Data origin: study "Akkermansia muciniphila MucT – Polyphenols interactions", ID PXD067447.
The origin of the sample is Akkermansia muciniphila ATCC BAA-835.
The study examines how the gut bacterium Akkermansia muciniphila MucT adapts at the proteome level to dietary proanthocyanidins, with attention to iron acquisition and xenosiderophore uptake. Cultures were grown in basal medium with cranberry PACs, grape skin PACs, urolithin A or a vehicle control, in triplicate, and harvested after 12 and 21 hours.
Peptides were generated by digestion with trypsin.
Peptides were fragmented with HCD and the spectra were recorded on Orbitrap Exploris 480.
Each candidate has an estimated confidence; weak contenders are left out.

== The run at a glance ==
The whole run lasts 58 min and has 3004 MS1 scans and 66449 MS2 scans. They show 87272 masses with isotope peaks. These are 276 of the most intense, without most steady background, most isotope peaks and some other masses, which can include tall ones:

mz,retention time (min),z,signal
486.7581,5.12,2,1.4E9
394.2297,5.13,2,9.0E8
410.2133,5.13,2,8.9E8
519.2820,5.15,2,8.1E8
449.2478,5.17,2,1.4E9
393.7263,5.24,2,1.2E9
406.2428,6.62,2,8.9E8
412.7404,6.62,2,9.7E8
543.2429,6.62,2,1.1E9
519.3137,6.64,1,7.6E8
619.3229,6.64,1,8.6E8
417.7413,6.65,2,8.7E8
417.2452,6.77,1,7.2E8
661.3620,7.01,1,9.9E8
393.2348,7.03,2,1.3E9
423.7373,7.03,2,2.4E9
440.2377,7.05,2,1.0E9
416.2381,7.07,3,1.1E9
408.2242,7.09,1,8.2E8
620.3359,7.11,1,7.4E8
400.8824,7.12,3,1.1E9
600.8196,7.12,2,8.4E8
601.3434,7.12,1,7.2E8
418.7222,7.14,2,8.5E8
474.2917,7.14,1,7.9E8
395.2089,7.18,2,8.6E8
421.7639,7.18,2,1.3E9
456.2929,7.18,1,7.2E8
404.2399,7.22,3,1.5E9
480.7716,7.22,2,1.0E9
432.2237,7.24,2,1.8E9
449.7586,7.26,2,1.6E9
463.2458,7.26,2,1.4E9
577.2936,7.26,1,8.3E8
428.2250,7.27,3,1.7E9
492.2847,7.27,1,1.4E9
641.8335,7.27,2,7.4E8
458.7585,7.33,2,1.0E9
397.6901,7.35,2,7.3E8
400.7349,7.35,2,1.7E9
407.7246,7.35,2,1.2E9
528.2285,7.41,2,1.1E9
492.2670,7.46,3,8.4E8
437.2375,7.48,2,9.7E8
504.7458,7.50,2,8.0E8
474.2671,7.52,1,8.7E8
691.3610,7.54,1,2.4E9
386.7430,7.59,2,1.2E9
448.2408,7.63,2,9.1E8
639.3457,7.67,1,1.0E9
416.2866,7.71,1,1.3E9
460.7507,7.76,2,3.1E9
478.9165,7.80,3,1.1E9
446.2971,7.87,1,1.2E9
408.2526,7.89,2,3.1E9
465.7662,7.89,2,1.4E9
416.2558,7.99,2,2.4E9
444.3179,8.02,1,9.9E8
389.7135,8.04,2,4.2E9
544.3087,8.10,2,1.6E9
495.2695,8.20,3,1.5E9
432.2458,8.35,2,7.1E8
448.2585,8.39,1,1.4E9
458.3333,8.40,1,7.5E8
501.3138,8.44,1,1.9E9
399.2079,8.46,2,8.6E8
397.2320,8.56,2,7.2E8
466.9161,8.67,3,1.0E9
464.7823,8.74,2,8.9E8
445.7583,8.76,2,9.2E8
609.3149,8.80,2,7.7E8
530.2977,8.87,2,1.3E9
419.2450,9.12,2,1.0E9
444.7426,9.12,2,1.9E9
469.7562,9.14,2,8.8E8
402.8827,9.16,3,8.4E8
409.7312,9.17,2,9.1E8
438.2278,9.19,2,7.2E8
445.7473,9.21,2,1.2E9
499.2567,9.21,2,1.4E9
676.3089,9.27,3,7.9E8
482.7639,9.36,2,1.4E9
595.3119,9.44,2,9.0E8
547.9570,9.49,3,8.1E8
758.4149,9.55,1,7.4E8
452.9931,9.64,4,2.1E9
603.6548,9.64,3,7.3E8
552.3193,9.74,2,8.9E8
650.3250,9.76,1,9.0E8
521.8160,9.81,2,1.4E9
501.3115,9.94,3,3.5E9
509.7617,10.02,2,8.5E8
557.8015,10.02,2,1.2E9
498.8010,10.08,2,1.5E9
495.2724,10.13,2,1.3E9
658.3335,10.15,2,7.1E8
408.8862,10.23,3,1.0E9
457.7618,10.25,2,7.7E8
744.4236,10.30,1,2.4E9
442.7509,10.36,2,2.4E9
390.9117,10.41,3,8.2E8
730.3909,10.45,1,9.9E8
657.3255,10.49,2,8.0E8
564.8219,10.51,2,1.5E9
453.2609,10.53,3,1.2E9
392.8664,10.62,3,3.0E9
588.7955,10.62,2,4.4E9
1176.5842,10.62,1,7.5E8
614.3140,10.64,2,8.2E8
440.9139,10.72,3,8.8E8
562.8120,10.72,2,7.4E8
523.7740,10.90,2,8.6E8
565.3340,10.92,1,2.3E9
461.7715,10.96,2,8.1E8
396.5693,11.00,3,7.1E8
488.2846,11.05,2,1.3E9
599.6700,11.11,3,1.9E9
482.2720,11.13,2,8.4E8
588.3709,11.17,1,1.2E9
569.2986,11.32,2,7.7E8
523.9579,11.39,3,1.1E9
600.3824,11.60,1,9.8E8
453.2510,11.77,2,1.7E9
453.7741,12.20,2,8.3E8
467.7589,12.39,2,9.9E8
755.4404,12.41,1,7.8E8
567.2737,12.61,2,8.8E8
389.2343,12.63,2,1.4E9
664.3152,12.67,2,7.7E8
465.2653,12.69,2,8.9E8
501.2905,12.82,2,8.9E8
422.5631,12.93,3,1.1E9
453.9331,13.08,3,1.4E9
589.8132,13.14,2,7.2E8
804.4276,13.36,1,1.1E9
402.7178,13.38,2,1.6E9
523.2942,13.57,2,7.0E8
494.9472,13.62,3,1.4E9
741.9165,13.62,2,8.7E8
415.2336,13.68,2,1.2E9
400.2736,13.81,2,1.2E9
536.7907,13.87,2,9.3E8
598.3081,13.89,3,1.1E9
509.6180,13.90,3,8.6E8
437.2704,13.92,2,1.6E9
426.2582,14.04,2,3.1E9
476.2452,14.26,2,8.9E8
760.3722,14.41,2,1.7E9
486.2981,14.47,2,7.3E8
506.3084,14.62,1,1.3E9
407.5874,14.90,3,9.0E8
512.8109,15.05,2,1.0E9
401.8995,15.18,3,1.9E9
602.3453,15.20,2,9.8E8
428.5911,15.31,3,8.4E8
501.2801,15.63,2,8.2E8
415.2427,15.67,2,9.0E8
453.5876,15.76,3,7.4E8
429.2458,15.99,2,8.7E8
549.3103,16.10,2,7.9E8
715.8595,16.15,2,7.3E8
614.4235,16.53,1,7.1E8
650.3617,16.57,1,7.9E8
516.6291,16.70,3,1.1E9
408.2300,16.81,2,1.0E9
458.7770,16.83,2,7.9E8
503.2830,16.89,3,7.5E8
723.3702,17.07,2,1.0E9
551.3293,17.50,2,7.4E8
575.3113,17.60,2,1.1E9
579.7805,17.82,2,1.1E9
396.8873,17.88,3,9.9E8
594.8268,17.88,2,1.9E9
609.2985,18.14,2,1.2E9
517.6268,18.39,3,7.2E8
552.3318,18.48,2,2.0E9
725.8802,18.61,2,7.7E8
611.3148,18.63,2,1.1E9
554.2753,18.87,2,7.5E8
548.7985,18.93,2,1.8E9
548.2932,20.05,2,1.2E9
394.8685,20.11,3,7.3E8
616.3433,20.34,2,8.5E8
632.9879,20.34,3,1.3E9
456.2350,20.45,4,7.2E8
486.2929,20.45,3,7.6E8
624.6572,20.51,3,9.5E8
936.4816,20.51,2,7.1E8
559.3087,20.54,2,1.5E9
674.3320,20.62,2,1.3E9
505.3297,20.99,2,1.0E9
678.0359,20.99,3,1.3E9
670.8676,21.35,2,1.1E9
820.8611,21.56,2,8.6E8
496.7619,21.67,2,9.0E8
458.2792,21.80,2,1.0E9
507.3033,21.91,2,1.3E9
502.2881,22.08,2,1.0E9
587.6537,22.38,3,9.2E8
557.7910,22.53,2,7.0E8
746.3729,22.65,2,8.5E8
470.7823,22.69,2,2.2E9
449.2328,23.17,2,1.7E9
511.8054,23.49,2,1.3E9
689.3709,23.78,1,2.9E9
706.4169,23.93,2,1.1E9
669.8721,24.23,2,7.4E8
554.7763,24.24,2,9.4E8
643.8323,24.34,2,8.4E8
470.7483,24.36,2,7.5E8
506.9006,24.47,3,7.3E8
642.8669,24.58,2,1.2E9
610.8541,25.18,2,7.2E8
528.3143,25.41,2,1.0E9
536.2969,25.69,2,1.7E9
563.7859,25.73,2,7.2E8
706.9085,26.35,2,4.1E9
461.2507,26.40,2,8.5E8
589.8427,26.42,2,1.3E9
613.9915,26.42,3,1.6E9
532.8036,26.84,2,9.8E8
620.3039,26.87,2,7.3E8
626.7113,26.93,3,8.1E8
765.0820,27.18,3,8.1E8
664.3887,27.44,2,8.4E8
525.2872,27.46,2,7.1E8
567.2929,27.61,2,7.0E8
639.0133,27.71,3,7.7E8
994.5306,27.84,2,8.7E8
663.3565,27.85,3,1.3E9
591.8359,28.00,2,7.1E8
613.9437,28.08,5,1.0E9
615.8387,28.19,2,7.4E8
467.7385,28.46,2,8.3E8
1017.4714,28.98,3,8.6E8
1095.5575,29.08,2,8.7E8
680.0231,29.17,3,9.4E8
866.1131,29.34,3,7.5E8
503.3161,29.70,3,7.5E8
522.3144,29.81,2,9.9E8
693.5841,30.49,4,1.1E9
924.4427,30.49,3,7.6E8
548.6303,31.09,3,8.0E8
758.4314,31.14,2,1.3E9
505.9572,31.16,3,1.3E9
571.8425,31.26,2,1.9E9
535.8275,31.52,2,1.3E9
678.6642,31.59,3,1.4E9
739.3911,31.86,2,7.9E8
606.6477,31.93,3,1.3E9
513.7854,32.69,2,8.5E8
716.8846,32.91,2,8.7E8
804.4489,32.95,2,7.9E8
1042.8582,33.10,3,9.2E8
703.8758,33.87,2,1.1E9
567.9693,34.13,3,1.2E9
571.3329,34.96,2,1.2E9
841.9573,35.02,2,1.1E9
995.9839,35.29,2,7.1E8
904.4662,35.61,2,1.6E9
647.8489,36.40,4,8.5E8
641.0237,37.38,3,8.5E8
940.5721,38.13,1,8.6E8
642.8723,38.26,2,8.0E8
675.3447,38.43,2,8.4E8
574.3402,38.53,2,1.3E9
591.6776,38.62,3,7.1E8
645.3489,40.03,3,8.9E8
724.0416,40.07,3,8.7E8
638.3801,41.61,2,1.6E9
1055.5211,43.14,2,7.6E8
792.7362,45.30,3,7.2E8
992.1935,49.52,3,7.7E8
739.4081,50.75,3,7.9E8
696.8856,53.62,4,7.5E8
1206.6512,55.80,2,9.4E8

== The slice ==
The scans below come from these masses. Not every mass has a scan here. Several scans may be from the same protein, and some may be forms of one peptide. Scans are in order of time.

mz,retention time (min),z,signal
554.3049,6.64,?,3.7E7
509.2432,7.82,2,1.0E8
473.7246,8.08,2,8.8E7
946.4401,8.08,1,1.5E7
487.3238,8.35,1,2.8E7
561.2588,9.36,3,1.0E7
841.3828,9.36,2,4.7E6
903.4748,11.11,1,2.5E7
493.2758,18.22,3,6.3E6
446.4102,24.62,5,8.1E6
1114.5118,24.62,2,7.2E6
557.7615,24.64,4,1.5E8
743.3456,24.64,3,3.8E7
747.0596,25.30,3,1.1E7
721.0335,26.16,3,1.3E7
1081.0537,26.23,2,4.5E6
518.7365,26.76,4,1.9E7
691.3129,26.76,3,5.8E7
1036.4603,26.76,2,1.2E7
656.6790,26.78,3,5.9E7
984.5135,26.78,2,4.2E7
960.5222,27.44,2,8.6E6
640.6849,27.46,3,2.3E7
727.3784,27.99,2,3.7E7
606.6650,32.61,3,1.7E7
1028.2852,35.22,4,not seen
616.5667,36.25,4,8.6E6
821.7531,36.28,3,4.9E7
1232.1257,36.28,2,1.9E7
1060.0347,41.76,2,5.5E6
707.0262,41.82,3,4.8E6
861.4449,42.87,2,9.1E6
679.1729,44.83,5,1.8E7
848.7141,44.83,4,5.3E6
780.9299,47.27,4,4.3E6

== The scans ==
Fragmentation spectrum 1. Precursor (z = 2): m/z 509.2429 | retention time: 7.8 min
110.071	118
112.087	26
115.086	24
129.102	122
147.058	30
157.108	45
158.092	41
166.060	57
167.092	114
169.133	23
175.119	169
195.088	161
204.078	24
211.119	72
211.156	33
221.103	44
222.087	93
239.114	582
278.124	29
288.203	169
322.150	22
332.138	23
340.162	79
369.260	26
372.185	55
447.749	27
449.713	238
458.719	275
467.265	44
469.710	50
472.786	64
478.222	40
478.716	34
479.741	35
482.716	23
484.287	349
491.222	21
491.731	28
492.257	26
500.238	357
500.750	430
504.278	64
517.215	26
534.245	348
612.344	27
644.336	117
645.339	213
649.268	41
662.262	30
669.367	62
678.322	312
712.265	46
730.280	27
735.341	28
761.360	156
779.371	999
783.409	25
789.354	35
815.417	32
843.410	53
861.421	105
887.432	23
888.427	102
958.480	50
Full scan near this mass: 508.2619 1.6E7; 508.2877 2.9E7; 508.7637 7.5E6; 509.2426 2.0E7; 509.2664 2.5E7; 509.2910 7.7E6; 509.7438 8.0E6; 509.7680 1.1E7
Peak assignments: 110.07: H immonium, 112.09: R-NH3 immonium, 157.11: y_1-H2O, 158.09: y_1-NH3, 175.12: y_1, 211.12: a_2, 221.10: b_2-H2O, 239.11: b_2, 288.20: y_2, 322.15: b_3-H2O, 340.16: b_3, 449.71: y_7-H2O(2+), 458.72: y_7(2+), 500.24: parent-H2O(2+), 504.28: y_4, 678.32: y_5, 712.27: b_6-H2O, 730.28: b_6, 761.36: y_6-H2O, 779.37: y_6
Possible sequences: {"THTC[Propionamide]SELR": "75%"}
From: Aspartate--tRNA(Asp/Asn) ligase (aspS, B2UKU7), if the peptide is right

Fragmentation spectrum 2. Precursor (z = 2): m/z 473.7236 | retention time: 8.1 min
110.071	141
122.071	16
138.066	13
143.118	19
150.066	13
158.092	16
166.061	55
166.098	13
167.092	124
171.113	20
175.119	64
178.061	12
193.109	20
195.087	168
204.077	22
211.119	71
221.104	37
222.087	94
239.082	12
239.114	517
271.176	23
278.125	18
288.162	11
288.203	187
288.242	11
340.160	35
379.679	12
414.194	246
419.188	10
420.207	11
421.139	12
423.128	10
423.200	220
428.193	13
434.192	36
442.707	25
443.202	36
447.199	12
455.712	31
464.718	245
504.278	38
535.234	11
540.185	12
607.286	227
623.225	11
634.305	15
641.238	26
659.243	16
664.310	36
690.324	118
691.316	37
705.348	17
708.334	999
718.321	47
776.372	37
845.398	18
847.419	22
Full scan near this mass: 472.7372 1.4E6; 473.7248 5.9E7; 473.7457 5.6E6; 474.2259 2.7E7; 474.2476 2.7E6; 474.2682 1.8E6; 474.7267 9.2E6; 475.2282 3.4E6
Peak assignments: 110.07: H immonium, 158.09: y_1-NH3, 175.12: y_1, 211.12: a_2, 221.10: b_2-H2O, 222.09: b_4(2+), 239.11: b_2, 271.18: y_2-NH3, 288.20: y_2, 340.16: b_3, 414.19: y_7-H2O(2+), 421.14: int(TCSE), 423.20: y_7(2+), 464.72: parent-H2O(2+), 504.28: y_4, 607.29: y_5, 641.24: b_6-H2O, 659.24: b_6, 690.32: y_6-H2O, 708.33: y_6, 845.40: y_7
Possible sequences: {"THTCSELR": "99%"}
From: Aspartate--tRNA(Asp/Asn) ligase (aspS, B2UKU7)

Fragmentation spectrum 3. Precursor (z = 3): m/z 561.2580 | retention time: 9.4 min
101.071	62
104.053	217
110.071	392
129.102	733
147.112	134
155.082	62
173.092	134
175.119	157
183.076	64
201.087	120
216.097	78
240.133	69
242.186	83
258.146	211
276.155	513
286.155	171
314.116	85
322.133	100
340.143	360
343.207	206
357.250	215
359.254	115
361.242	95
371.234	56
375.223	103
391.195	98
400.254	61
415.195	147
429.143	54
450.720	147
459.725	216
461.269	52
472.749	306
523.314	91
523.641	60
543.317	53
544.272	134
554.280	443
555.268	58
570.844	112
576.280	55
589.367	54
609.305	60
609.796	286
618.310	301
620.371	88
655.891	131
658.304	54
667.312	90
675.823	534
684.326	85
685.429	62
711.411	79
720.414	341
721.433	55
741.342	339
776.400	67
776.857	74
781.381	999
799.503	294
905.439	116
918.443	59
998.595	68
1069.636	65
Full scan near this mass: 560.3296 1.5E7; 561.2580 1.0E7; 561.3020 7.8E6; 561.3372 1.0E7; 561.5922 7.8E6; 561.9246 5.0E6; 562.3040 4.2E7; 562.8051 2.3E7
Peak assignments: 101.07: Q immonium, 104.05: M immonium, 173.09: a_2, 175.12: y_1, 183.08: b_2-H2O, 201.09: b_2, 314.12: b_3-H2O, 343.21: y_5(2+), 429.14: b_4-H2O, 472.75: y_8(2+), 554.28: y_9(2+), 609.31: y_10-H2O(2+), 609.80: y_10-NH3(2+), 618.31: y_10(2+), 667.31: y_11-NH3(2+), 675.82: y_11(2+), 741.34: y_12(2+), 776.86: y_13(2+)
Possible sequences: {"EAMDQYGSDKPERR": "99%"}
From: Aspartate--tRNA(Asp/Asn) ligase (aspS, B2UKU7)

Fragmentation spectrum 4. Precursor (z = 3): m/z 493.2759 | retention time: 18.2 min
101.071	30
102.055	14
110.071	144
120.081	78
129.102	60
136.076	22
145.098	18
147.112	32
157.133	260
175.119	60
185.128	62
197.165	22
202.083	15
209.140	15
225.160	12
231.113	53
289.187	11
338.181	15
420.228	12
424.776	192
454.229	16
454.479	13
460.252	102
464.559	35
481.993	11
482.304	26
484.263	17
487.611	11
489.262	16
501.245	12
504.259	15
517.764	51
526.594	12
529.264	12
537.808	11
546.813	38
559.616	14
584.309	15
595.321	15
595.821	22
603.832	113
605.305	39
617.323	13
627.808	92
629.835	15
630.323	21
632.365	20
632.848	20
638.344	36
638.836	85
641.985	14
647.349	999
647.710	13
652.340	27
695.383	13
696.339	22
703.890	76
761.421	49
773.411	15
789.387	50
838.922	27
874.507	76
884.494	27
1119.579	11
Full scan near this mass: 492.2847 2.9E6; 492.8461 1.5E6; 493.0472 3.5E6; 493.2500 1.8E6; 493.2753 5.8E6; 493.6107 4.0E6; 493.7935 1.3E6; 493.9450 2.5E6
Peak assignments: 102.06: E immonium, 136.08: Y immonium, 157.13: a_2, 175.12: y_1, 185.13: b_2, 202.08: int(SN), 338.18: y_2, 424.78: y_6(2+), 537.81: y_8-H2O(2+), 546.81: y_8(2+), 595.32: y_9-NH3(2+), 603.83: y_9(2+), 638.34: y_10-H2O(2+), 638.84: y_10-NH3(2+), 647.35: y_10(2+), 695.38: y_11-NH3(2+), 703.89: y_11(2+)
Possible sequences: {"ALSNEDLRLKYR": "99%"}
From: Aspartate--tRNA(Asp/Asn) ligase (aspS, B2UKU7)

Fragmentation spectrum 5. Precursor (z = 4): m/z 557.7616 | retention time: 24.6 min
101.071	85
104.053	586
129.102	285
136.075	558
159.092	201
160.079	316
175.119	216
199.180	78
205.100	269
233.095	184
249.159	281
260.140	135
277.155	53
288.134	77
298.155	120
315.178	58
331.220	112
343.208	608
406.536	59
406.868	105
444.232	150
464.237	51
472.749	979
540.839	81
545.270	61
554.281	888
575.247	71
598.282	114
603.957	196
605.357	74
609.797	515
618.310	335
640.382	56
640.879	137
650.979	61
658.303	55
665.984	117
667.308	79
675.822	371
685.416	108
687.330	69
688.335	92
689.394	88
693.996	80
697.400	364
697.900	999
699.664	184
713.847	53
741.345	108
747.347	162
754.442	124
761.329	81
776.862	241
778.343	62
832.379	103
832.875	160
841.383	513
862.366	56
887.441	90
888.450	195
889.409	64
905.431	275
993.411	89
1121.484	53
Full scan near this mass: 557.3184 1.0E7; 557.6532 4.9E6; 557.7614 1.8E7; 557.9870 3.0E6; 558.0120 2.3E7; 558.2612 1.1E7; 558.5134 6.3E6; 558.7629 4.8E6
Against scan 3, the neutral mass is about 546.27 Da heavier. Shared peaks include that scan's y_1, y_5(2+), y_8(2+), y_9(2+), y_10(2+), y_11(2+), y_12(2+) and y_13(2+). Shifted by that mass: that scan's b_2 to 747.35 (b_6 here).
Peak assignments: 101.07: Q immonium, 104.05: M immonium, 136.08: Y immonium, 159.09: W immonium, 175.12: y_1, 205.10: a_2, 233.10: b_2, 260.14: int(TW-CO), 288.13: int(TW), 331.22: y_2, 343.21: y_5(2+), 464.24: y_8-NH3(2+), 472.75: y_8(2+), 545.27: y_9-H2O(2+), 554.28: y_9(2+), 603.96: y_15(3+), 609.80: y_10-NH3(2+), 618.31: y_10(2+), 658.30: b_5-H2O, 665.98: y_16(3+), 667.31: y_11-NH3(2+), 675.82: y_11(2+), 685.42: y_5, 699.66: y_17(3+), 741.35: y_12(2+), 747.35: b_6, 776.86: y_13(2+), 832.38: y_14-H2O(2+), 832.88: y_14-NH3(2+), 841.38: y_14(2+), 905.43: y_15(2+), 993.41: b_8, 1121.48: b_9
Possible sequences: {"MTWKEAMDQYGSDKPERR": "99%"}
From: Aspartate--tRNA(Asp/Asn) ligase (aspS, B2UKU7)

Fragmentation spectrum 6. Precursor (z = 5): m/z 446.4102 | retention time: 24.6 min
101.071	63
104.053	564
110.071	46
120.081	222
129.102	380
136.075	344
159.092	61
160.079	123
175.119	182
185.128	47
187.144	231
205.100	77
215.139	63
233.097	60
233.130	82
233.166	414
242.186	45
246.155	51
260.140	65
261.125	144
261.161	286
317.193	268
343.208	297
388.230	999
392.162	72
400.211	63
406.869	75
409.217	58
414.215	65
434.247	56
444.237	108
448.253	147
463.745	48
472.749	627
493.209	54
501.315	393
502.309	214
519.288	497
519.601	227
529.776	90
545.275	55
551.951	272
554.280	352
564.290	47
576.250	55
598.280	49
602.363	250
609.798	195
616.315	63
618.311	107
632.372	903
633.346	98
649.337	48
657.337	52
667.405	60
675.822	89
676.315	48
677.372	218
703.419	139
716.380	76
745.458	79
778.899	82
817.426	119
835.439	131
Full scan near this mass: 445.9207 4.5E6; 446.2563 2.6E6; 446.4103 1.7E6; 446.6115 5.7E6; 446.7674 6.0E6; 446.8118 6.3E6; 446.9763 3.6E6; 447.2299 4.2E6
The same neutral mass as scan 5, in a different charge state and at about the same time. Recurring here: scan 5's b_2, y_1, y_5(2+), y_8(2+), y_9(2+), y_10(2+) and y_11(2+).
Peak assignments: 101.07: Q immonium, 104.05: M immonium, 136.08: Y immonium, 159.09: W immonium, 175.12: y_1, 205.10: a_2, 233.10: b_2, 343.21: y_5(2+), 444.24: y_7(2+), 463.75: y_8-H2O(2+), 472.75: y_8(2+), 545.28: y_9-H2O(2+), 554.28: y_9(2+), 609.80: y_10-NH3(2+), 618.31: y_10(2+), 667.41: y_5-H2O, 675.82: y_11(2+), 676.32: b_5
Possible sequences: {"MTWKEAMDQYGSDKPERR": "99%"}
From: Aspartate--tRNA(Asp/Asn) ligase (aspS, B2UKU7)
Likely also present: KIPYMTTIAAAR (3+, m/z 445.92): 242.19: b_2, 246.16: y_2, 317.19: y_3, 388.23: y_4, 501.32: y_5, 602.36: y_6, 633.35: b_5, 835.44: b_7

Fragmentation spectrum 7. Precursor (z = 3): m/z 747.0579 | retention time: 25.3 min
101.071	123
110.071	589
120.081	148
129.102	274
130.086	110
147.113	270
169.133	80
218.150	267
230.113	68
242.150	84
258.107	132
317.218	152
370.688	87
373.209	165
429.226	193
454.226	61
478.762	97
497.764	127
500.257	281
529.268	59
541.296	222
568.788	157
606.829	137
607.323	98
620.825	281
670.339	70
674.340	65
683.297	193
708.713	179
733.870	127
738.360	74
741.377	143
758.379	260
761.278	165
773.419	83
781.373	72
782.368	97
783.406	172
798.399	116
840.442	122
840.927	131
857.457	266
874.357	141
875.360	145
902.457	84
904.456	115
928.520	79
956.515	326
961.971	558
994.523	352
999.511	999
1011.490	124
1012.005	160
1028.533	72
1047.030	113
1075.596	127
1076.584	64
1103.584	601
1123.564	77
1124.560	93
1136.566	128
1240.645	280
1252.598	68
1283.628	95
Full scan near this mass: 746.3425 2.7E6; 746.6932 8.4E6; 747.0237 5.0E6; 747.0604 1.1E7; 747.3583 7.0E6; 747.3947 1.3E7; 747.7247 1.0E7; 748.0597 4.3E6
Peak assignments: 101.07: Q immonium, 110.07: H immonium, 120.08: F immonium, 129.10: y_1-H2O, 130.09: y_1-NH3, 147.11: y_1, 218.15: y_2, 230.11: int(TQ), 317.22: y_3, 370.69: b_7-H2O(2+), 429.23: b_8(2+), 478.76: b_9(2+), 500.26: y_9(2+), 529.27: b_5, 568.79: y_10(2+), 620.83: b_11(2+), 674.34: y_6, 683.30: int(PEVNQD), 708.71: y_19(3+), 733.87: b_13(2+), 758.38: b_7, 773.42: y_7, 783.41: b_14(2+), 902.46: y_8, 904.46: b_16(2+), 928.52: a_9, 956.52: b_9, 961.97: b_17(2+), 999.51: y_9, 1047.03: b_19(2+), 1103.58: b_10, 1136.57: y_10, 1240.65: b_11, 1283.63: y_11
Possible sequences: {"DRSGITQVVFHPEVNQDVAK": "99%"}
From: Aspartate--tRNA(Asp/Asn) ligase (aspS, B2UKU7)

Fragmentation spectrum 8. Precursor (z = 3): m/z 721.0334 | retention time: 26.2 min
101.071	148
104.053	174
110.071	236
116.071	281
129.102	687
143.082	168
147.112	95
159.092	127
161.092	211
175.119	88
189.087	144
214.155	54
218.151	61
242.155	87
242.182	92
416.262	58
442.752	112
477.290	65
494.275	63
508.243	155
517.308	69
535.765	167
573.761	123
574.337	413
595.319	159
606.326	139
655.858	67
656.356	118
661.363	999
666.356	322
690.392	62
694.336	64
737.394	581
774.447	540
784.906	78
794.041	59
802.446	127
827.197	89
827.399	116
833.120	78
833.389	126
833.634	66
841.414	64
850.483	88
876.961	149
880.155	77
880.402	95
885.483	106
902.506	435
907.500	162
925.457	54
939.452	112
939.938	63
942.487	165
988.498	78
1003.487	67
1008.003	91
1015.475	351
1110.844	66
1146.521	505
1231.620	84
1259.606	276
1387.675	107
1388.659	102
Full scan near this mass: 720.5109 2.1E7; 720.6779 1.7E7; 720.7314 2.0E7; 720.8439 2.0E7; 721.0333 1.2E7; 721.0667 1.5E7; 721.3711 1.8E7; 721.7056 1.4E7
Peak assignments: 101.07: Q immonium, 104.05: M immonium, 143.08: int(AA), 175.12: y_1, 416.26: y_4, 442.75: y_9-H2O(2+), 508.24: b_9(2+), 517.31: y_5, 573.76: b_10(2+), 661.36: y_7, 694.34: b_12(2+), 774.45: y_8, 885.48: y_9-NH3, 902.51: y_9, 1015.48: b_9, 1146.52: b_10, 1259.61: b_11, 1387.68: b_12
Possible sequences: {"ASQQLRSEDMIQISGTVAAR": "90%"}
From: Aspartate--tRNA(Asp/Asn) ligase (aspS, B2UKU7)
Likely also present: IKVGKVDVDANNGLAATYGVR (3+, m/z 720.73): 494.28: y_4, 595.32: y_5, 666.36: y_6, 737.39: y_7, 850.48: y_8, 907.50: y_9

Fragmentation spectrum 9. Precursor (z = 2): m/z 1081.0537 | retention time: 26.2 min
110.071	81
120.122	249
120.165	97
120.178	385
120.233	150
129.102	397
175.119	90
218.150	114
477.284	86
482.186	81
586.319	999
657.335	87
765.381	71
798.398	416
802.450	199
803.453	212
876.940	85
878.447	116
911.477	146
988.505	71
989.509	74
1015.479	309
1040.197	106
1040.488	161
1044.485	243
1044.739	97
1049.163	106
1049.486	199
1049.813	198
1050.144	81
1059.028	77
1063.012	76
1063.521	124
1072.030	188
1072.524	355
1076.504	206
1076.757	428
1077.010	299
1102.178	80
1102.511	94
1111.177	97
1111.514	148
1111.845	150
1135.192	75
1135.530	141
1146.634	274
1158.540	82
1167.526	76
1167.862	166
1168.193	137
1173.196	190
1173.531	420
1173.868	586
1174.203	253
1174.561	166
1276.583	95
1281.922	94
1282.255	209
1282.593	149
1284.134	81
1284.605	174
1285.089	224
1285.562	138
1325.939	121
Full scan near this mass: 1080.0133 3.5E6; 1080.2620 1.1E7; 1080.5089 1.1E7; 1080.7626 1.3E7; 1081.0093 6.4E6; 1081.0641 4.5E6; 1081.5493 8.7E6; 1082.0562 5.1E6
Peak assignments: 175.12: y_1, 1015.48: b_9, 1072.03: parent-H2O(2+), 1072.52: parent-NH3(2+), 1146.63: y_11
Possible sequences: {"ASQQLRSEDMIQISGTVAAR": "60%"}
From: Aspartate--tRNA(Asp/Asn) ligase (aspS, B2UKU7), if the peptide is right

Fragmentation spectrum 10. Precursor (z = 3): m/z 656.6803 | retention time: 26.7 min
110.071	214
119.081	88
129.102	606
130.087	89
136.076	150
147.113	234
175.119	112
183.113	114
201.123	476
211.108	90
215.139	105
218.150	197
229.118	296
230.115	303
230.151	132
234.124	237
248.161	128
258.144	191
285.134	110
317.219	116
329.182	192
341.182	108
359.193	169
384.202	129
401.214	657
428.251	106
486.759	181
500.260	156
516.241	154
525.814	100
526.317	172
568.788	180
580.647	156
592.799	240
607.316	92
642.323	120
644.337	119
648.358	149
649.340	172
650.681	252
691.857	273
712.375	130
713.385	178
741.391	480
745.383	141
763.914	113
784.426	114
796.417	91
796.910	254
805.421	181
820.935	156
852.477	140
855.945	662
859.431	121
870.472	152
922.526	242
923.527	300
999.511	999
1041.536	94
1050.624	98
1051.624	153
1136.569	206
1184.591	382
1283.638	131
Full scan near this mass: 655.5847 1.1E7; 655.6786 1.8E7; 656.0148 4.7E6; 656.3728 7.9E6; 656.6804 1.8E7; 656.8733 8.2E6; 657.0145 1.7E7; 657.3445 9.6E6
Relative to scan 7, the neutral mass is about 271.13 Da lighter. Recurring here: scan 7's y_1, y_2, y_3, y_9, y_9(2+), y_10, y_10(2+) and y_11.
Peak assignments: 110.07: H immonium, 129.10: y_1-H2O, 130.09: y_1-NH3, 147.11: y_1, 201.12: y_2-NH3, 211.11: int(EV-H2O), 215.14: int(IT), 218.15: y_2, 229.12: int(EV), 230.12: int(TQ), 230.15: a_3, 258.14: b_3, 285.13: int(FH), 317.22: y_3, 329.18: int(TQV), 341.18: b_4-H2O, 359.19: b_4, 384.20: int(VFH), 428.25: int(TQVV), 500.26: y_9(2+), 568.79: y_10(2+), 642.32: y_11(2+), 650.68: parent-H2O(3+), 691.86: y_12(2+), 741.39: y_13(2+), 796.42: y_14-H2O(2+), 796.91: y_14-NH3(2+), 805.42: y_14(2+), 855.95: y_15(2+), 999.51: y_9, 1136.57: y_10, 1283.64: y_11
Possible sequences: {"SGITQVVFHPEVNQDVAK": "99%"}
From: Aspartate--tRNA(Asp/Asn) ligase (aspS, B2UKU7)

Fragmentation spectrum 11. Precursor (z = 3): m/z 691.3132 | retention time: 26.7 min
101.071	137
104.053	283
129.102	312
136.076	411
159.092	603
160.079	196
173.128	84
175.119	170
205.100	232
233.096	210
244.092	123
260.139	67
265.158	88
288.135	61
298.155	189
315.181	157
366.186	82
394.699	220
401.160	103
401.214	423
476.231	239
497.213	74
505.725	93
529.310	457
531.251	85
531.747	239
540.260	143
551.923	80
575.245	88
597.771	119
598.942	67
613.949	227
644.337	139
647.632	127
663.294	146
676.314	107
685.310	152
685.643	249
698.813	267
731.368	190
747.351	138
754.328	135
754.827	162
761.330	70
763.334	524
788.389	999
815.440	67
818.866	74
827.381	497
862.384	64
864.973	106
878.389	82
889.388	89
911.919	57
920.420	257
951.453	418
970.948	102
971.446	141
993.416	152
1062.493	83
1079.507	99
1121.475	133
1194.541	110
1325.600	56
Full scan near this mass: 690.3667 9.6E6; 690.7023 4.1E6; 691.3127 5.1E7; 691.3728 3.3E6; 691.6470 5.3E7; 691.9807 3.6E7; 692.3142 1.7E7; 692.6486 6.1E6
Compared with scan 6, this peptide measures about 156.10 Da lighter. The peaks in common include scan 6's b_2, b_5 and y_1. Shifted by that mass, divided by the ion's charge: that scan's y_5(2+) to 265.16 (y_4(2+) here), y_7(2+) to 366.19 (y_6(2+) here), y_8(2+) to 394.70 (y_7(2+) here), y_9(2+) to 476.23 (y_8(2+) here), y_10(2+) to 540.26 (y_9(2+) here).
Peak assignments: 101.07: Q immonium, 104.05: M immonium, 136.08: Y immonium, 159.09: W immonium, 175.12: y_1, 205.10: a_2, 233.10: b_2, 244.09: int(DQ), 260.14: int(TW-CO), 265.16: y_4(2+), 288.14: int(TW), 315.18: int(WK), 366.19: y_6(2+), 394.70: y_7(2+), 401.16: b_3-H2O, 401.21: y_3, 476.23: y_8(2+), 497.21: b_8(2+), 529.31: y_4, 531.25: y_9-H2O(2+), 531.75: y_9-NH3(2+), 540.26: y_9(2+), 551.92: y_14(3+), 597.77: y_10(2+), 613.95: y_15(3+), 644.34: y_5, 647.63: y_16(3+), 663.29: y_11(2+), 676.31: b_5, 685.31: parent-H2O(3+), 685.64: parent-NH3(3+), 698.81: y_12(2+), 731.37: y_6, 747.35: b_6, 754.33: y_13-H2O(2+), 754.83: y_13-NH3(2+), 763.33: y_13(2+), 788.39: y_7, 818.87: y_14-NH3(2+), 827.38: y_14(2+), 878.39: b_7, 920.42: y_15(2+), 951.45: y_8, 970.95: y_16(2+), 971.45: y_16(2+) iso1, 993.42: b_8, 1062.49: y_9-NH3, 1079.51: y_9, 1121.48: b_9, 1194.54: y_10
Possible sequences: {"MTWKEAMDQYGSDKPER": "99%"}
From: Aspartate--tRNA(Asp/Asn) ligase (aspS, B2UKU7)

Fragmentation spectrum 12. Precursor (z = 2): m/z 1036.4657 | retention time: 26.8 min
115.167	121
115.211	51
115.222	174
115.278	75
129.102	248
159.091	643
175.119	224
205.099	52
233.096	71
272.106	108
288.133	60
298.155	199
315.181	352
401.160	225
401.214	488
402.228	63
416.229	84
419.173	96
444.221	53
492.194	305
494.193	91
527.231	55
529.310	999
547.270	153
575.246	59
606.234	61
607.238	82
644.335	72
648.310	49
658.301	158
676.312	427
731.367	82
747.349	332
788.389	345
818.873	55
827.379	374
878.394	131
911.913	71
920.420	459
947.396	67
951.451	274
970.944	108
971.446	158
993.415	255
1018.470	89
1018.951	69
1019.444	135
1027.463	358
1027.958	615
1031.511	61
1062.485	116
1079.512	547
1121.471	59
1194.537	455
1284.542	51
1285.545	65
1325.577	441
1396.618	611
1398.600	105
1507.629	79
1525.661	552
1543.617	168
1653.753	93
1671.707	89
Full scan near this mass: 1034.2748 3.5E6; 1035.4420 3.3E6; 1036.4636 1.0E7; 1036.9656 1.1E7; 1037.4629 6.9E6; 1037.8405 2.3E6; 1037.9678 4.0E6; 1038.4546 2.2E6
Same neutral mass as scan 11, in a different charge state and at about the same time. Recurring here: scan 11's y_6, y_7, y_8, y_9, y_10, y_14(2+), y_15(2+) and y_16(2+).
Peak assignments: 159.09: W immonium, 175.12: y_1, 205.10: a_2, 233.10: b_2, 288.13: int(TW), 315.18: int(WK), 401.16: b_3-H2O, 401.21: y_3, 416.23: int(TWK), 419.17: b_3, 444.22: int(WKE), 529.31: y_4, 547.27: b_4, 644.34: y_5, 658.30: b_5-H2O, 676.31: b_5, 731.37: y_6, 747.35: b_6, 788.39: y_7, 818.87: y_14-NH3(2+), 827.38: y_14(2+), 878.39: b_7, 911.91: y_15-NH3(2+), 920.42: y_15(2+), 951.45: y_8, 970.94: y_16(2+), 971.45: y_16(2+) iso1, 993.42: b_8, 1027.46: parent-H2O(2+), 1027.96: parent-NH3(2+), 1062.49: y_9-NH3, 1079.51: y_9, 1121.47: b_9, 1194.54: y_10, 1284.54: b_10, 1285.55: b_10 iso1, 1325.58: y_11, 1396.62: y_12, 1525.66: y_13, 1543.62: b_13, 1653.75: y_14, 1671.71: b_14
Possible sequences: {"MTWKEAMDQYGSDKPER": "99%"}
From: Aspartate--tRNA(Asp/Asn) ligase (aspS, B2UKU7)

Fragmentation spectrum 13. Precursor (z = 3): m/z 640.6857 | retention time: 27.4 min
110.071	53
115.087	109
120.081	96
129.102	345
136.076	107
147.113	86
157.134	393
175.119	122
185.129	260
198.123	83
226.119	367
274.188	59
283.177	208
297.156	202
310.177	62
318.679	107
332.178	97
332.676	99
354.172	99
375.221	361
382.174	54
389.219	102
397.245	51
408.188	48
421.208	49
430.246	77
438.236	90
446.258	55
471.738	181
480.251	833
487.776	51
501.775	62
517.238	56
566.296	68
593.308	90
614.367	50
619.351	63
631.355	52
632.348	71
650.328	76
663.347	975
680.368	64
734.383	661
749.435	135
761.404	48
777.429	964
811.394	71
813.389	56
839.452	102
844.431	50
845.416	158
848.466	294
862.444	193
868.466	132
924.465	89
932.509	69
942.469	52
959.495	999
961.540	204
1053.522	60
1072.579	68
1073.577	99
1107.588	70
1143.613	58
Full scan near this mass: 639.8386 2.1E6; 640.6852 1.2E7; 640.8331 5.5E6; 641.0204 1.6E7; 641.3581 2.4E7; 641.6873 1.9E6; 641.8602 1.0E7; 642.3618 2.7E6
Peak assignments: 120.08: F immonium, 129.10: y_1-H2O, 136.08: Y immonium, 147.11: y_1, 157.13: a_2, 185.13: b_2, 198.12: int(PQ-CO), 226.12: int(PQ), 283.18: int(PGK), 297.16: int(PQA), 310.18: y_2, 332.18: y_5(2+), 382.17: int(FYA), 389.22: b_7(2+), 421.21: y_3-NH3, 430.25: int(PGKF), 438.24: y_3, 471.74: y_8-NH3(2+), 480.25: y_8(2+), 517.24: int(PQQY), 566.30: y_4, 593.31: int(PGKFY), 614.37: b_6, 650.33: int(PQAPQQ), 663.35: y_5, 734.38: y_6, 749.44: a_7, 777.43: b_7, 845.42: y_7-NH3, 848.47: b_8, 862.44: y_7, 868.47: y_15(2+), 942.47: y_8-NH3, 959.50: y_8, 1072.58: y_9, 1143.61: y_10
Possible sequences: {"LAPGKFYALPQAPQQYK": "99%"}
From: Aspartate--tRNA(Asp/Asn) ligase (aspS, B2UKU7)

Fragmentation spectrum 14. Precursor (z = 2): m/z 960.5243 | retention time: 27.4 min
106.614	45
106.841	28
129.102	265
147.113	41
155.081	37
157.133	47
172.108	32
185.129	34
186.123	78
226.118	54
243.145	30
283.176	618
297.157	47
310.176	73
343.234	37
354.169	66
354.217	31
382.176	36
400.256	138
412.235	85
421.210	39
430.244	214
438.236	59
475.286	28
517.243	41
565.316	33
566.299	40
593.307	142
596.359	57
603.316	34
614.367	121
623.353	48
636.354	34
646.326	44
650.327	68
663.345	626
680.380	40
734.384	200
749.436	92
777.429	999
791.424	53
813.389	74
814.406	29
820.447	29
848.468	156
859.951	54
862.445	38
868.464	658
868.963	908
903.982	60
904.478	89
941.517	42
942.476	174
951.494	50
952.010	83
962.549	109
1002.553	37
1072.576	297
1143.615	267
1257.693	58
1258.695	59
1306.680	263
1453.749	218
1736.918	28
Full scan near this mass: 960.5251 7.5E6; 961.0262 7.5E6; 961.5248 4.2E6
The same neutral mass as scan 13, in a different charge state and at about the same time. Shared peaks include scan 13's y_3, y_4, y_5, y_6, y_7, y_9, y_10 and y_15(2+).
Peak assignments: 129.10: y_1-H2O, 147.11: y_1, 155.08: int(PG), 157.13: a_2, 185.13: b_2, 186.12: int(GK), 226.12: int(PQ), 283.18: int(PGK), 297.16: int(PQA), 310.18: y_2, 354.22: int(APGK), 382.18: int(FYA), 421.21: y_3-NH3, 430.24: int(PGKF), 438.24: y_3, 517.24: int(PQQY), 566.30: y_4, 593.31: int(PGKFY), 596.36: b_6-H2O, 614.37: b_6, 646.33: y_5-NH3, 650.33: int(PQAPQQ), 663.35: y_5, 734.38: y_6, 749.44: a_7, 777.43: b_7, 791.42: y_13(2+), 848.47: b_8, 859.95: y_15-NH3(2+), 862.45: y_7, 868.46: y_15(2+), 868.96: y_15(2+) iso1, 903.98: y_16(2+), 904.48: y_16(2+) iso1, 942.48: y_8-NH3, 952.01: parent-NH3(2+), 1072.58: y_9, 1143.62: y_10, 1257.69: b_12, 1258.70: b_12 iso1, 1306.68: y_11, 1453.75: y_12
Possible sequences: {"LAPGKFYALPQAPQQYK": "99%"}
From: Aspartate--tRNA(Asp/Asn) ligase (aspS, B2UKU7)

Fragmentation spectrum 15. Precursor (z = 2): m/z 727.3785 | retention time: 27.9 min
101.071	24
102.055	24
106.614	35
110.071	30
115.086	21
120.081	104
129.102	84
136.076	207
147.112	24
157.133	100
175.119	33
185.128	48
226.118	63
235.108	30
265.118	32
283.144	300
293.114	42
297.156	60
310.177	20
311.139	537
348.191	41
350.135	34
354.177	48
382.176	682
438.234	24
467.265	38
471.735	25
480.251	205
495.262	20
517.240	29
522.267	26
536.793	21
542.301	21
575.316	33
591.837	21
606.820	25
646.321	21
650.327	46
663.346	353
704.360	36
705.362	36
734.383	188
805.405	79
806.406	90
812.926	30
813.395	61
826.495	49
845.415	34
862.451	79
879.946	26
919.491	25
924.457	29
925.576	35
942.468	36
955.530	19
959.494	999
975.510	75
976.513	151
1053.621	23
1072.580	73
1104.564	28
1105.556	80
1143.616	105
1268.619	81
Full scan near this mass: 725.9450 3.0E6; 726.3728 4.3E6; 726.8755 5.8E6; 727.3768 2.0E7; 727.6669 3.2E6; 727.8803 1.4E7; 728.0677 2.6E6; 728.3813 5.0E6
Against scan 14, the neutral mass is about 466.29 Da lighter. Shared peaks include scan 14's y_1, y_2, y_3, y_5, y_6, y_9 and y_10. Moved by the same mass: scan 14's b_7 to 311.14 (b_2 here), b_8 to 382.18 (b_3 here).
Peak assignments: 101.07: Q immonium, 120.08: F immonium, 129.10: y_1-H2O, 136.08: Y immonium, 147.11: y_1, 226.12: int(PQ), 235.11: int(YA), 283.14: a_2, 297.16: int(PQA), 310.18: y_2, 311.14: b_2, 354.18: a_3, 382.18: b_3, 438.23: y_3, 467.27: a_4, 471.74: y_8-NH3(2+), 480.25: y_8(2+), 495.26: b_4, 517.24: int(PQQY), 522.27: int(PQAPQ), 536.79: y_9(2+), 646.32: y_5-NH3, 650.33: int(PQAPQQ), 663.35: y_5, 734.38: y_6, 845.42: y_7-NH3, 942.47: y_8-NH3, 959.49: y_8, 1072.58: y_9, 1143.62: y_10
Possible sequences: {"FYALPQAPQQYK": "99%"}
From: Aspartate--tRNA(Asp/Asn) ligase (aspS, B2UKU7)
Likely also present: AIYEGLTEAEISR (2+, m/z 726.37): 175.12: y_1, 185.13: b_2, 348.19: b_3, 575.32: y_5, 704.36: y_6, 805.41: y_7, 975.51: y_9

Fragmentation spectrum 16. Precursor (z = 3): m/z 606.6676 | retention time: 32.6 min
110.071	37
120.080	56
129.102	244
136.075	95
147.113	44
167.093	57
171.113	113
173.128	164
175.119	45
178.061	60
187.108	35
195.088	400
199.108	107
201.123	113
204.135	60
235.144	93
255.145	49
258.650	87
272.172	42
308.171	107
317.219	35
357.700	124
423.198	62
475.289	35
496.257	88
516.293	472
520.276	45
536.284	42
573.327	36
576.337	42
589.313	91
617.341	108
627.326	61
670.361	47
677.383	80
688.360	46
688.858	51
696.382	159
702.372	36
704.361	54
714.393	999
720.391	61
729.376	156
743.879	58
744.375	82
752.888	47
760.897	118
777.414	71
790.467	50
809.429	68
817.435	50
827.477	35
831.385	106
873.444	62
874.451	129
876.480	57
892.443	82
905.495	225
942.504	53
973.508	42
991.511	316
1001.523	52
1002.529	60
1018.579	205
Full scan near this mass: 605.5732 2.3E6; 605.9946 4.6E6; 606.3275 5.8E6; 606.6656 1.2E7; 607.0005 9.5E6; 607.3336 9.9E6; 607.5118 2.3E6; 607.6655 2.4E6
Peak assignments: 120.08: F immonium, 136.08: Y immonium, 171.11: int(LG), 173.13: int(SL-CO), 175.12: y_1, 199.11: int(PT), 201.12: int(SL), 235.14: a_2, 255.15: y_2-NH3, 258.65: y_4(2+), 272.17: y_2, 357.70: y_6(2+), 496.26: b_9(2+), 516.29: y_4, 520.28: b_4, 617.34: y_5, 696.38: y_6-H2O, 714.39: y_6, 720.39: b_6, 777.41: b_7, 827.48: y_7, 876.48: b_8, 942.50: y_8, 991.51: b_9
Possible sequences: {"VYKESLGVDIPTPFPR": "99%"}
From: Aspartate--tRNA(Asp/Asn) ligase (aspS, B2UKU7)

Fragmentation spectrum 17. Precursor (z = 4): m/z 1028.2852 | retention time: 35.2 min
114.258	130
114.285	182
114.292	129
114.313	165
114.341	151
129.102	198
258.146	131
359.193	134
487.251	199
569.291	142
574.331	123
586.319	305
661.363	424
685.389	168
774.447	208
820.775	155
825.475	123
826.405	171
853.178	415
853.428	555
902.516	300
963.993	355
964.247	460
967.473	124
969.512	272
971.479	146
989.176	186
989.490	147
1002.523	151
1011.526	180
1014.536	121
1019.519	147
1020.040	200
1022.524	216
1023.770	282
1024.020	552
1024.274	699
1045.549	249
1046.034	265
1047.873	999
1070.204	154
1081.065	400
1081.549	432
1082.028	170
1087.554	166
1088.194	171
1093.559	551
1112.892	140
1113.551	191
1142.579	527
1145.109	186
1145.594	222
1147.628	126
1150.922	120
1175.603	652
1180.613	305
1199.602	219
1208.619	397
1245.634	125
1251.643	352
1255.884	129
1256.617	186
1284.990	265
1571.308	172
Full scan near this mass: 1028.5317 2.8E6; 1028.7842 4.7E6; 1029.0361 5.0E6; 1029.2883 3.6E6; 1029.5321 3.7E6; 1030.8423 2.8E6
Compared with scan 8, the neutral mass is about 1949.03 Da heavier. The peaks in common include that scan's y_7, y_8 and y_9.
Peak assignments: 258.15: b_3, 359.19: b_4, 487.25: b_5, 569.29: b_6-NH3, 574.33: y_6, 586.32: b_6, 661.36: y_7, 685.39: b_7, 774.45: y_8, 826.41: b_15(2+), 902.52: y_9, 963.99: y_35(4+), 964.25: y_35(4+) iso1, 969.51: b_9, 1002.52: b_19-NH3(2+), 1023.77: parent-H2O(4+), 1024.02: parent-NH3(4+), 1024.27: parent-NH3(4+) iso1, 1045.55: y_19(2+), 1046.03: b_20-NH3(2+), 1047.87: y_29(3+), 1070.20: b_29(3+), 1081.07: y_20(2+), 1093.56: y_30(3+), 1112.89: b_30(3+), 1142.58: y_31(3+), 1145.11: y_21(2+), 1175.60: y_32(3+), 1180.61: y_22(2+), 1208.62: y_33(3+), 1284.99: y_35(3+), 1571.31: y_29(2+)
Possible sequences: {"SGITQVVFHPEVNQDVAKASQQLRSEDMIQISGTVAAR": "90%"}
From: Aspartate--tRNA(Asp/Asn) ligase (aspS, B2UKU7)

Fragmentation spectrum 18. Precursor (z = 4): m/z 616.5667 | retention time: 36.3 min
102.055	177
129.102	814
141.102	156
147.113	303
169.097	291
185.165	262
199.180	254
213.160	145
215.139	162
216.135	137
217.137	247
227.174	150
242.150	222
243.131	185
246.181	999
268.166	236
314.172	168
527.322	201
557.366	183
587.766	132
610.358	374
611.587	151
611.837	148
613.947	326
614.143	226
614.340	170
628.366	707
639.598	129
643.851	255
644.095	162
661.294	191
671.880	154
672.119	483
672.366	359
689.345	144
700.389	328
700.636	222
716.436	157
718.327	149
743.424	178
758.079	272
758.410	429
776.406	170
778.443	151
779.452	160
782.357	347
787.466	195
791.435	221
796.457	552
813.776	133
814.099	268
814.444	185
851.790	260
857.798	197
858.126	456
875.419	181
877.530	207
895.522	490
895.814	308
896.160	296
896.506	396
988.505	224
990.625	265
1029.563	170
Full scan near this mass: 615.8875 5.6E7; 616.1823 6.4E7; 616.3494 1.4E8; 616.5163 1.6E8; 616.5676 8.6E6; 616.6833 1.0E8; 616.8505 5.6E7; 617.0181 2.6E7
Peak assignments: 102.06: E immonium, 129.10: y_1-H2O, 147.11: y_1, 216.14: y_2-H2O, 557.37: y_5, 587.77: b_10(2+), 614.34: y_16(3+), 661.29: b_11(2+), 782.36: b_13(2+), 787.47: y_7, 1029.56: y_9
Possible sequences: {"STRDYLDEHGFLEIETPILSK": "90%"}
From: Aspartate--tRNA(Asp/Asn) ligase (aspS, B2UKU7)

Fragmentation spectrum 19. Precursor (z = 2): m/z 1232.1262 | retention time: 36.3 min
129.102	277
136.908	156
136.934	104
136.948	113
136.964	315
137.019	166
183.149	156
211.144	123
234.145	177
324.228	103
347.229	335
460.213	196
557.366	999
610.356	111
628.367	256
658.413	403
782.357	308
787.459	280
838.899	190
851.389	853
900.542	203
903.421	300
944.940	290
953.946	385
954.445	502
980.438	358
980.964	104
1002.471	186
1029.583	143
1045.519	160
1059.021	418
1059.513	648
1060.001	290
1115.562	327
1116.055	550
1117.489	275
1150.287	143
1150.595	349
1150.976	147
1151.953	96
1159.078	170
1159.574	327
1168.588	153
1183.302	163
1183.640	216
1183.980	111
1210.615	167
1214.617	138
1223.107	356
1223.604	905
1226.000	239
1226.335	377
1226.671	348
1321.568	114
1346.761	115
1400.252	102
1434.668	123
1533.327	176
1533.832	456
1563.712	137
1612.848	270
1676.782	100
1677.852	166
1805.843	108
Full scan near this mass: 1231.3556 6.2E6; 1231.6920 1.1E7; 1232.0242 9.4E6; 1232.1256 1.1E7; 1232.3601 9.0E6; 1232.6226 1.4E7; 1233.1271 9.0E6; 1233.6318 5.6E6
The same neutral mass as scan 18, at another charge and at about the same time. The peaks in common include that scan's b_13(2+), y_5, y_7 and y_9.
Peak assignments: 129.10: y_1-H2O, 183.15: int(PI-CO), 211.14: int(PI), 234.15: y_2, 324.23: int(PIL), 347.23: y_3, 460.21: b_4, 557.37: y_5, 658.41: y_6, 782.36: b_13(2+), 787.46: y_7, 838.90: b_14(2+), 851.39: b_7, 900.54: y_8, 903.42: b_15(2+), 944.94: b_16-H2O(2+), 953.95: b_16(2+), 954.45: b_16(2+) iso1, 980.44: b_8, 1002.47: b_17(2+), 1029.58: y_9, 1059.02: b_18(2+), 1115.56: b_19(2+), 1116.06: b_19(2+) iso1, 1117.49: b_9, 1159.08: b_20(2+), 1159.57: b_20(2+) iso1, 1223.11: parent-H2O(2+), 1223.60: parent-NH3(2+), 1321.57: b_11, 1346.76: y_12, 1434.67: b_12, 1563.71: b_13, 1612.85: y_14, 1676.78: b_14, 1805.84: b_15
Possible sequences: {"STRDYLDEHGFLEIETPILSK": "99%"}
From: Aspartate--tRNA(Asp/Asn) ligase (aspS, B2UKU7)

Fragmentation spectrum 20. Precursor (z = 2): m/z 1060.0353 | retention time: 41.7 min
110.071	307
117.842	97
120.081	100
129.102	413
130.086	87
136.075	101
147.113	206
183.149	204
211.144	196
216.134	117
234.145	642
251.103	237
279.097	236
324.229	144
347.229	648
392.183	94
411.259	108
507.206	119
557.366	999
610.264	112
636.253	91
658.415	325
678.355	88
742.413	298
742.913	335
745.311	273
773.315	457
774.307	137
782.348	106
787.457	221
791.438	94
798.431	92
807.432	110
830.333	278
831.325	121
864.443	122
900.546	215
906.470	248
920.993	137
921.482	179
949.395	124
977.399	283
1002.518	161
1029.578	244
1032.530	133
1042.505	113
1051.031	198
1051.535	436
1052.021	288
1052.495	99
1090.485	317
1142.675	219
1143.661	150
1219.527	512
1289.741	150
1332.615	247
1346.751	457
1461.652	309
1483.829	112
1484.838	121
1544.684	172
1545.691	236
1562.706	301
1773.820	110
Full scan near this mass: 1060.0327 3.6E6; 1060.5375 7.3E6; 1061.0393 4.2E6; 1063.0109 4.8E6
Relative to scan 18, this peptide measures about 344.18 Da lighter. Recurring here: that scan's y_1, y_5, y_7 and y_9. Moved by the same mass, divided by the ion's charge: scan 18's b_13(2+) to 610.26 (b_10(2+) here).
Peak assignments: 110.07: H immonium, 120.08: F immonium, 129.10: y_1-H2O, 130.09: y_1-NH3, 136.08: Y immonium, 147.11: y_1, 183.15: int(PI-CO), 211.14: int(PI), 216.13: y_2-H2O, 234.15: y_2, 251.10: a_2, 279.10: b_2, 324.23: int(PIL), 347.23: y_3, 392.18: b_3, 411.26: int(PILS), 507.21: b_4, 557.37: y_5, 610.26: b_10(2+), 636.25: b_5, 658.42: y_6, 742.41: y_13(2+), 742.91: y_13(2+) iso1, 745.31: a_6, 773.32: b_6, 787.46: y_7, 798.43: y_14-NH3(2+), 830.33: b_7, 864.44: y_15(2+), 900.55: y_8, 920.99: y_16(2+), 977.40: b_8, 1002.52: y_17(2+), 1029.58: y_9, 1051.03: parent-H2O(2+), 1051.54: parent-NH3(2+), 1090.49: b_9, 1142.68: y_10, 1219.53: b_10, 1289.74: y_11, 1332.62: b_11, 1346.75: y_12, 1461.65: b_12, 1483.83: y_13, 1484.84: y_13 iso1, 1544.68: b_13-H2O, 1545.69: b_13-H2O iso1, 1562.71: b_13
Possible sequences: {"DYLDEHGFLEIETPILSK": "99%"}
From: Aspartate--tRNA(Asp/Asn) ligase (aspS, B2UKU7)

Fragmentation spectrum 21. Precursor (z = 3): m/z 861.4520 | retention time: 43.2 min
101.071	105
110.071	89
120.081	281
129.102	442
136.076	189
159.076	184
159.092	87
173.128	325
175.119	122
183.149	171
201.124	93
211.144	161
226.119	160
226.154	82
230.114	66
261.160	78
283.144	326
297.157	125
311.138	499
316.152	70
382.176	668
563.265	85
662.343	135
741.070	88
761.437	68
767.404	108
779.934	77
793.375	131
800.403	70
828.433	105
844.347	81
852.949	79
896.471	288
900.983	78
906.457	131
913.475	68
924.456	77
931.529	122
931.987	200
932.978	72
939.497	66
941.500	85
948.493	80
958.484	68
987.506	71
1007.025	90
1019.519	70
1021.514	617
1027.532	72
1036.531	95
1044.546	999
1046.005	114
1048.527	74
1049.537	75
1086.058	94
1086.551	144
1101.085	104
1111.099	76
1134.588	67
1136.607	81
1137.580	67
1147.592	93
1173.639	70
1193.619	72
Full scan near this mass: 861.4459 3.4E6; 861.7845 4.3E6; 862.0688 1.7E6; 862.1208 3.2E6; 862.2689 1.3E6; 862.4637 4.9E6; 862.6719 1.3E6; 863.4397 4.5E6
Compared with scan 15, this peptide measures about 1128.59 Da heavier. Recurring here: scan 15's b_2 and b_3. Shifted by that mass, divided by the ion's charge: that scan's y_8(2+) to 1044.55 (y_18(2+) here), y_9(2+) to 1101.09 (y_19(2+) here).
Peak assignments: 101.07: Q immonium, 120.08: F immonium, 136.08: Y immonium, 175.12: y_1, 183.15: int(LP-CO), 211.14: int(LP), 226.12: int(PQ), 283.14: a_2, 297.16: int(PQA), 311.14: b_2, 382.18: b_3, 563.27: y_5, 793.38: y_7, 896.47: y_15(2+), 906.46: y_8, 931.99: y_16(2+), 987.51: y_17-NH3(2+), 1044.55: y_18(2+), 1101.09: y_19(2+), 1136.61: y_20(2+), 1147.59: y_10
Possible sequences: {"FYALPQAPQQYKQLLMVAGMER": "99%"}
From: Aspartate--tRNA(Asp/Asn) ligase (aspS, B2UKU7)

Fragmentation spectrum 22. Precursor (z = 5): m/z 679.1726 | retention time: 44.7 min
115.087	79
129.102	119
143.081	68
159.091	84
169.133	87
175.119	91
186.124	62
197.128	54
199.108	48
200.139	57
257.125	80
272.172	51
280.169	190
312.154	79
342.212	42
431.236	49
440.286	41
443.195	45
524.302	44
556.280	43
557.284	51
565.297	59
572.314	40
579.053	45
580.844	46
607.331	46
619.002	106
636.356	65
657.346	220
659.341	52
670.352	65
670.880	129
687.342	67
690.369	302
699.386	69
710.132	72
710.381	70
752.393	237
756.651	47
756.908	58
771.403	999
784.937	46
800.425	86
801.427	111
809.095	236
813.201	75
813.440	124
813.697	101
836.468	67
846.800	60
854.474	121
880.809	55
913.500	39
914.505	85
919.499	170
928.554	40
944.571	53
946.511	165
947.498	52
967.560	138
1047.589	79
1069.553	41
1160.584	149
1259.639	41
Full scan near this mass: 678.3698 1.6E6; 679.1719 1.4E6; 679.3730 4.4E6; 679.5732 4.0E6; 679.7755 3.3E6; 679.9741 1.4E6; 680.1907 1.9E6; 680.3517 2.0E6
Peak assignments: 115.09: a_2, 143.08: b_2, 159.09: W immonium, 175.12: y_1, 186.12: int(GK), 199.11: int(PT), 257.13: b_3, 280.17: y_4(2+), 524.30: y_8(2+), 619.00: y_16(3+), 657.35: y_17(3+), 690.37: y_18(3+), 699.39: y_12(2+), 752.39: y_19(3+), 771.40: y_20(3+), 809.10: y_21(3+), 836.47: b_9-H2O, 854.47: b_9, 946.51: y_25(3+), 967.56: b_10, 1047.59: y_8
Possible sequences: {"AANIGKPTTLIGWVDSVRDHGGVIFIDLRDR": "99%"}
From: Aspartate--tRNA(Asp/Asn) ligase (aspS, B2UKU7)

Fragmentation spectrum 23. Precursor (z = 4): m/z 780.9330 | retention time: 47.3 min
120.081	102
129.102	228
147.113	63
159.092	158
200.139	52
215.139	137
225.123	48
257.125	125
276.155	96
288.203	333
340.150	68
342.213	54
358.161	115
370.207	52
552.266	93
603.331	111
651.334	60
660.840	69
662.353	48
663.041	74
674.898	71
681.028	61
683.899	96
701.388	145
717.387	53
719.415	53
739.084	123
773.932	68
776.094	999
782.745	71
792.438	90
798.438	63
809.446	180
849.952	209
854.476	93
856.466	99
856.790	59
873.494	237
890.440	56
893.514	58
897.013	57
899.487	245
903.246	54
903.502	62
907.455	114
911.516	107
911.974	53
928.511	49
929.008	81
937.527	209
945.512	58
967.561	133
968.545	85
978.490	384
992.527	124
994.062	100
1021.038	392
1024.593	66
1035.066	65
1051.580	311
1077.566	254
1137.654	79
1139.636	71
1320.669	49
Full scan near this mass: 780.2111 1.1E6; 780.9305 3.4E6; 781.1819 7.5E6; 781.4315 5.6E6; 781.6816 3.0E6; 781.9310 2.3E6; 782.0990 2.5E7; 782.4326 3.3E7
Relative to scan 22, the neutral mass is about 271.12 Da lighter. Shared peaks include scan 22's b_3, b_9 and b_10. Shifted by that mass, divided by the ion's charge: scan 22's y_20(3+) to 681.03 (y_18(3+) here).
Peak assignments: 120.08: F immonium, 159.09: W immonium, 257.13: b_3, 288.20: y_2, 342.21: a_4, 370.21: b_4, 681.03: y_18(3+), 792.44: y_14(2+), 849.95: y_15(2+), 854.48: b_9, 899.49: y_16(2+), 967.56: b_10, 992.53: y_17(2+), 1021.04: y_18(2+)
Possible sequences: {"AANIGKPTTLIGWVDSVRDHGGVIFIDLR": "90%"}
From: Aspartate--tRNA(Asp/Asn) ligase (aspS, B2UKU7)

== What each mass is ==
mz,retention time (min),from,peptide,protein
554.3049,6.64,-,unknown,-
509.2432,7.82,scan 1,THTC[Propionamide]SELR (uncertain),"aspS, if the peptide is right"
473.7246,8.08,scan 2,THTCSELR,aspS
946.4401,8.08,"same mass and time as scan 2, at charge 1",THTCSELR,aspS
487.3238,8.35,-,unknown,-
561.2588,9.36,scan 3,EAMDQYGSDKPERR,aspS
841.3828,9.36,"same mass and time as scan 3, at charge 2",EAMDQYGSDKPERR,aspS
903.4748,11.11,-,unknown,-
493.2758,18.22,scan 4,ALSNEDLRLKYR,aspS
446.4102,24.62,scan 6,MTWKEAMDQYGSDKPERR,aspS
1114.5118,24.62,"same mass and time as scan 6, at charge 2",MTWKEAMDQYGSDKPERR,aspS
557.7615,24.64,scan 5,MTWKEAMDQYGSDKPERR,aspS
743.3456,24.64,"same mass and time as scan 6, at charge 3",MTWKEAMDQYGSDKPERR,aspS
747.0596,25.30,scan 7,DRSGITQVVFHPEVNQDVAK,aspS
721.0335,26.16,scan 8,ASQQLRSEDMIQISGTVAAR,aspS
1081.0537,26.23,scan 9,ASQQLRSEDMIQISGTVAAR (uncertain),"aspS, if the peptide is right"
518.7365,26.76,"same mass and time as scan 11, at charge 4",MTWKEAMDQYGSDKPER,aspS
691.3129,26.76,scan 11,MTWKEAMDQYGSDKPER,aspS
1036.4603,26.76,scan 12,MTWKEAMDQYGSDKPER,aspS
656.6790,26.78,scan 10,SGITQVVFHPEVNQDVAK,aspS
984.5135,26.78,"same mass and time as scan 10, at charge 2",SGITQVVFHPEVNQDVAK,aspS
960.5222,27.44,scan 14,LAPGKFYALPQAPQQYK,aspS
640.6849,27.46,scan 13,LAPGKFYALPQAPQQYK,aspS
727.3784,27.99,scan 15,FYALPQAPQQYK,aspS
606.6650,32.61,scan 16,VYKESLGVDIPTPFPR,aspS
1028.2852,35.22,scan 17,SGITQVVFHPEVNQDVAKASQQLRSEDMIQISGTVAAR,aspS
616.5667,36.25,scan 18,STRDYLDEHGFLEIETPILSK,aspS
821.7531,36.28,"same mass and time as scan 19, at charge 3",STRDYLDEHGFLEIETPILSK,aspS
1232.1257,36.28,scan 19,STRDYLDEHGFLEIETPILSK,aspS
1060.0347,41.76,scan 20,DYLDEHGFLEIETPILSK,aspS
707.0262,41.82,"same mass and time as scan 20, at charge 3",DYLDEHGFLEIETPILSK,aspS
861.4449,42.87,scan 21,FYALPQAPQQYKQLLMVAGMER,aspS
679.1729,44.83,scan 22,AANIGKPTTLIGWVDSVRDHGGVIFIDLRDR,aspS
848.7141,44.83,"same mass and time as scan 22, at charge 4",AANIGKPTTLIGWVDSVRDHGGVIFIDLRDR,aspS
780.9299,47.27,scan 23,AANIGKPTTLIGWVDSVRDHGGVIFIDLR,aspS

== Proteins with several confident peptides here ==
- Scans 2, 3, 4, 5, 6, 7, 8, 10, 11, 12, 13, 14, 15, 16, 17, 18, 19, 20, 21, 22 and 23: 17 peptides of Aspartate--tRNA(Asp/Asn) ligase (aspS, B2UKU7). These scans cover residues 6-82, 123-134, 156-176, 191-217 and 264-297 of its 597 residues. Scans 1 and 9 may belong here too.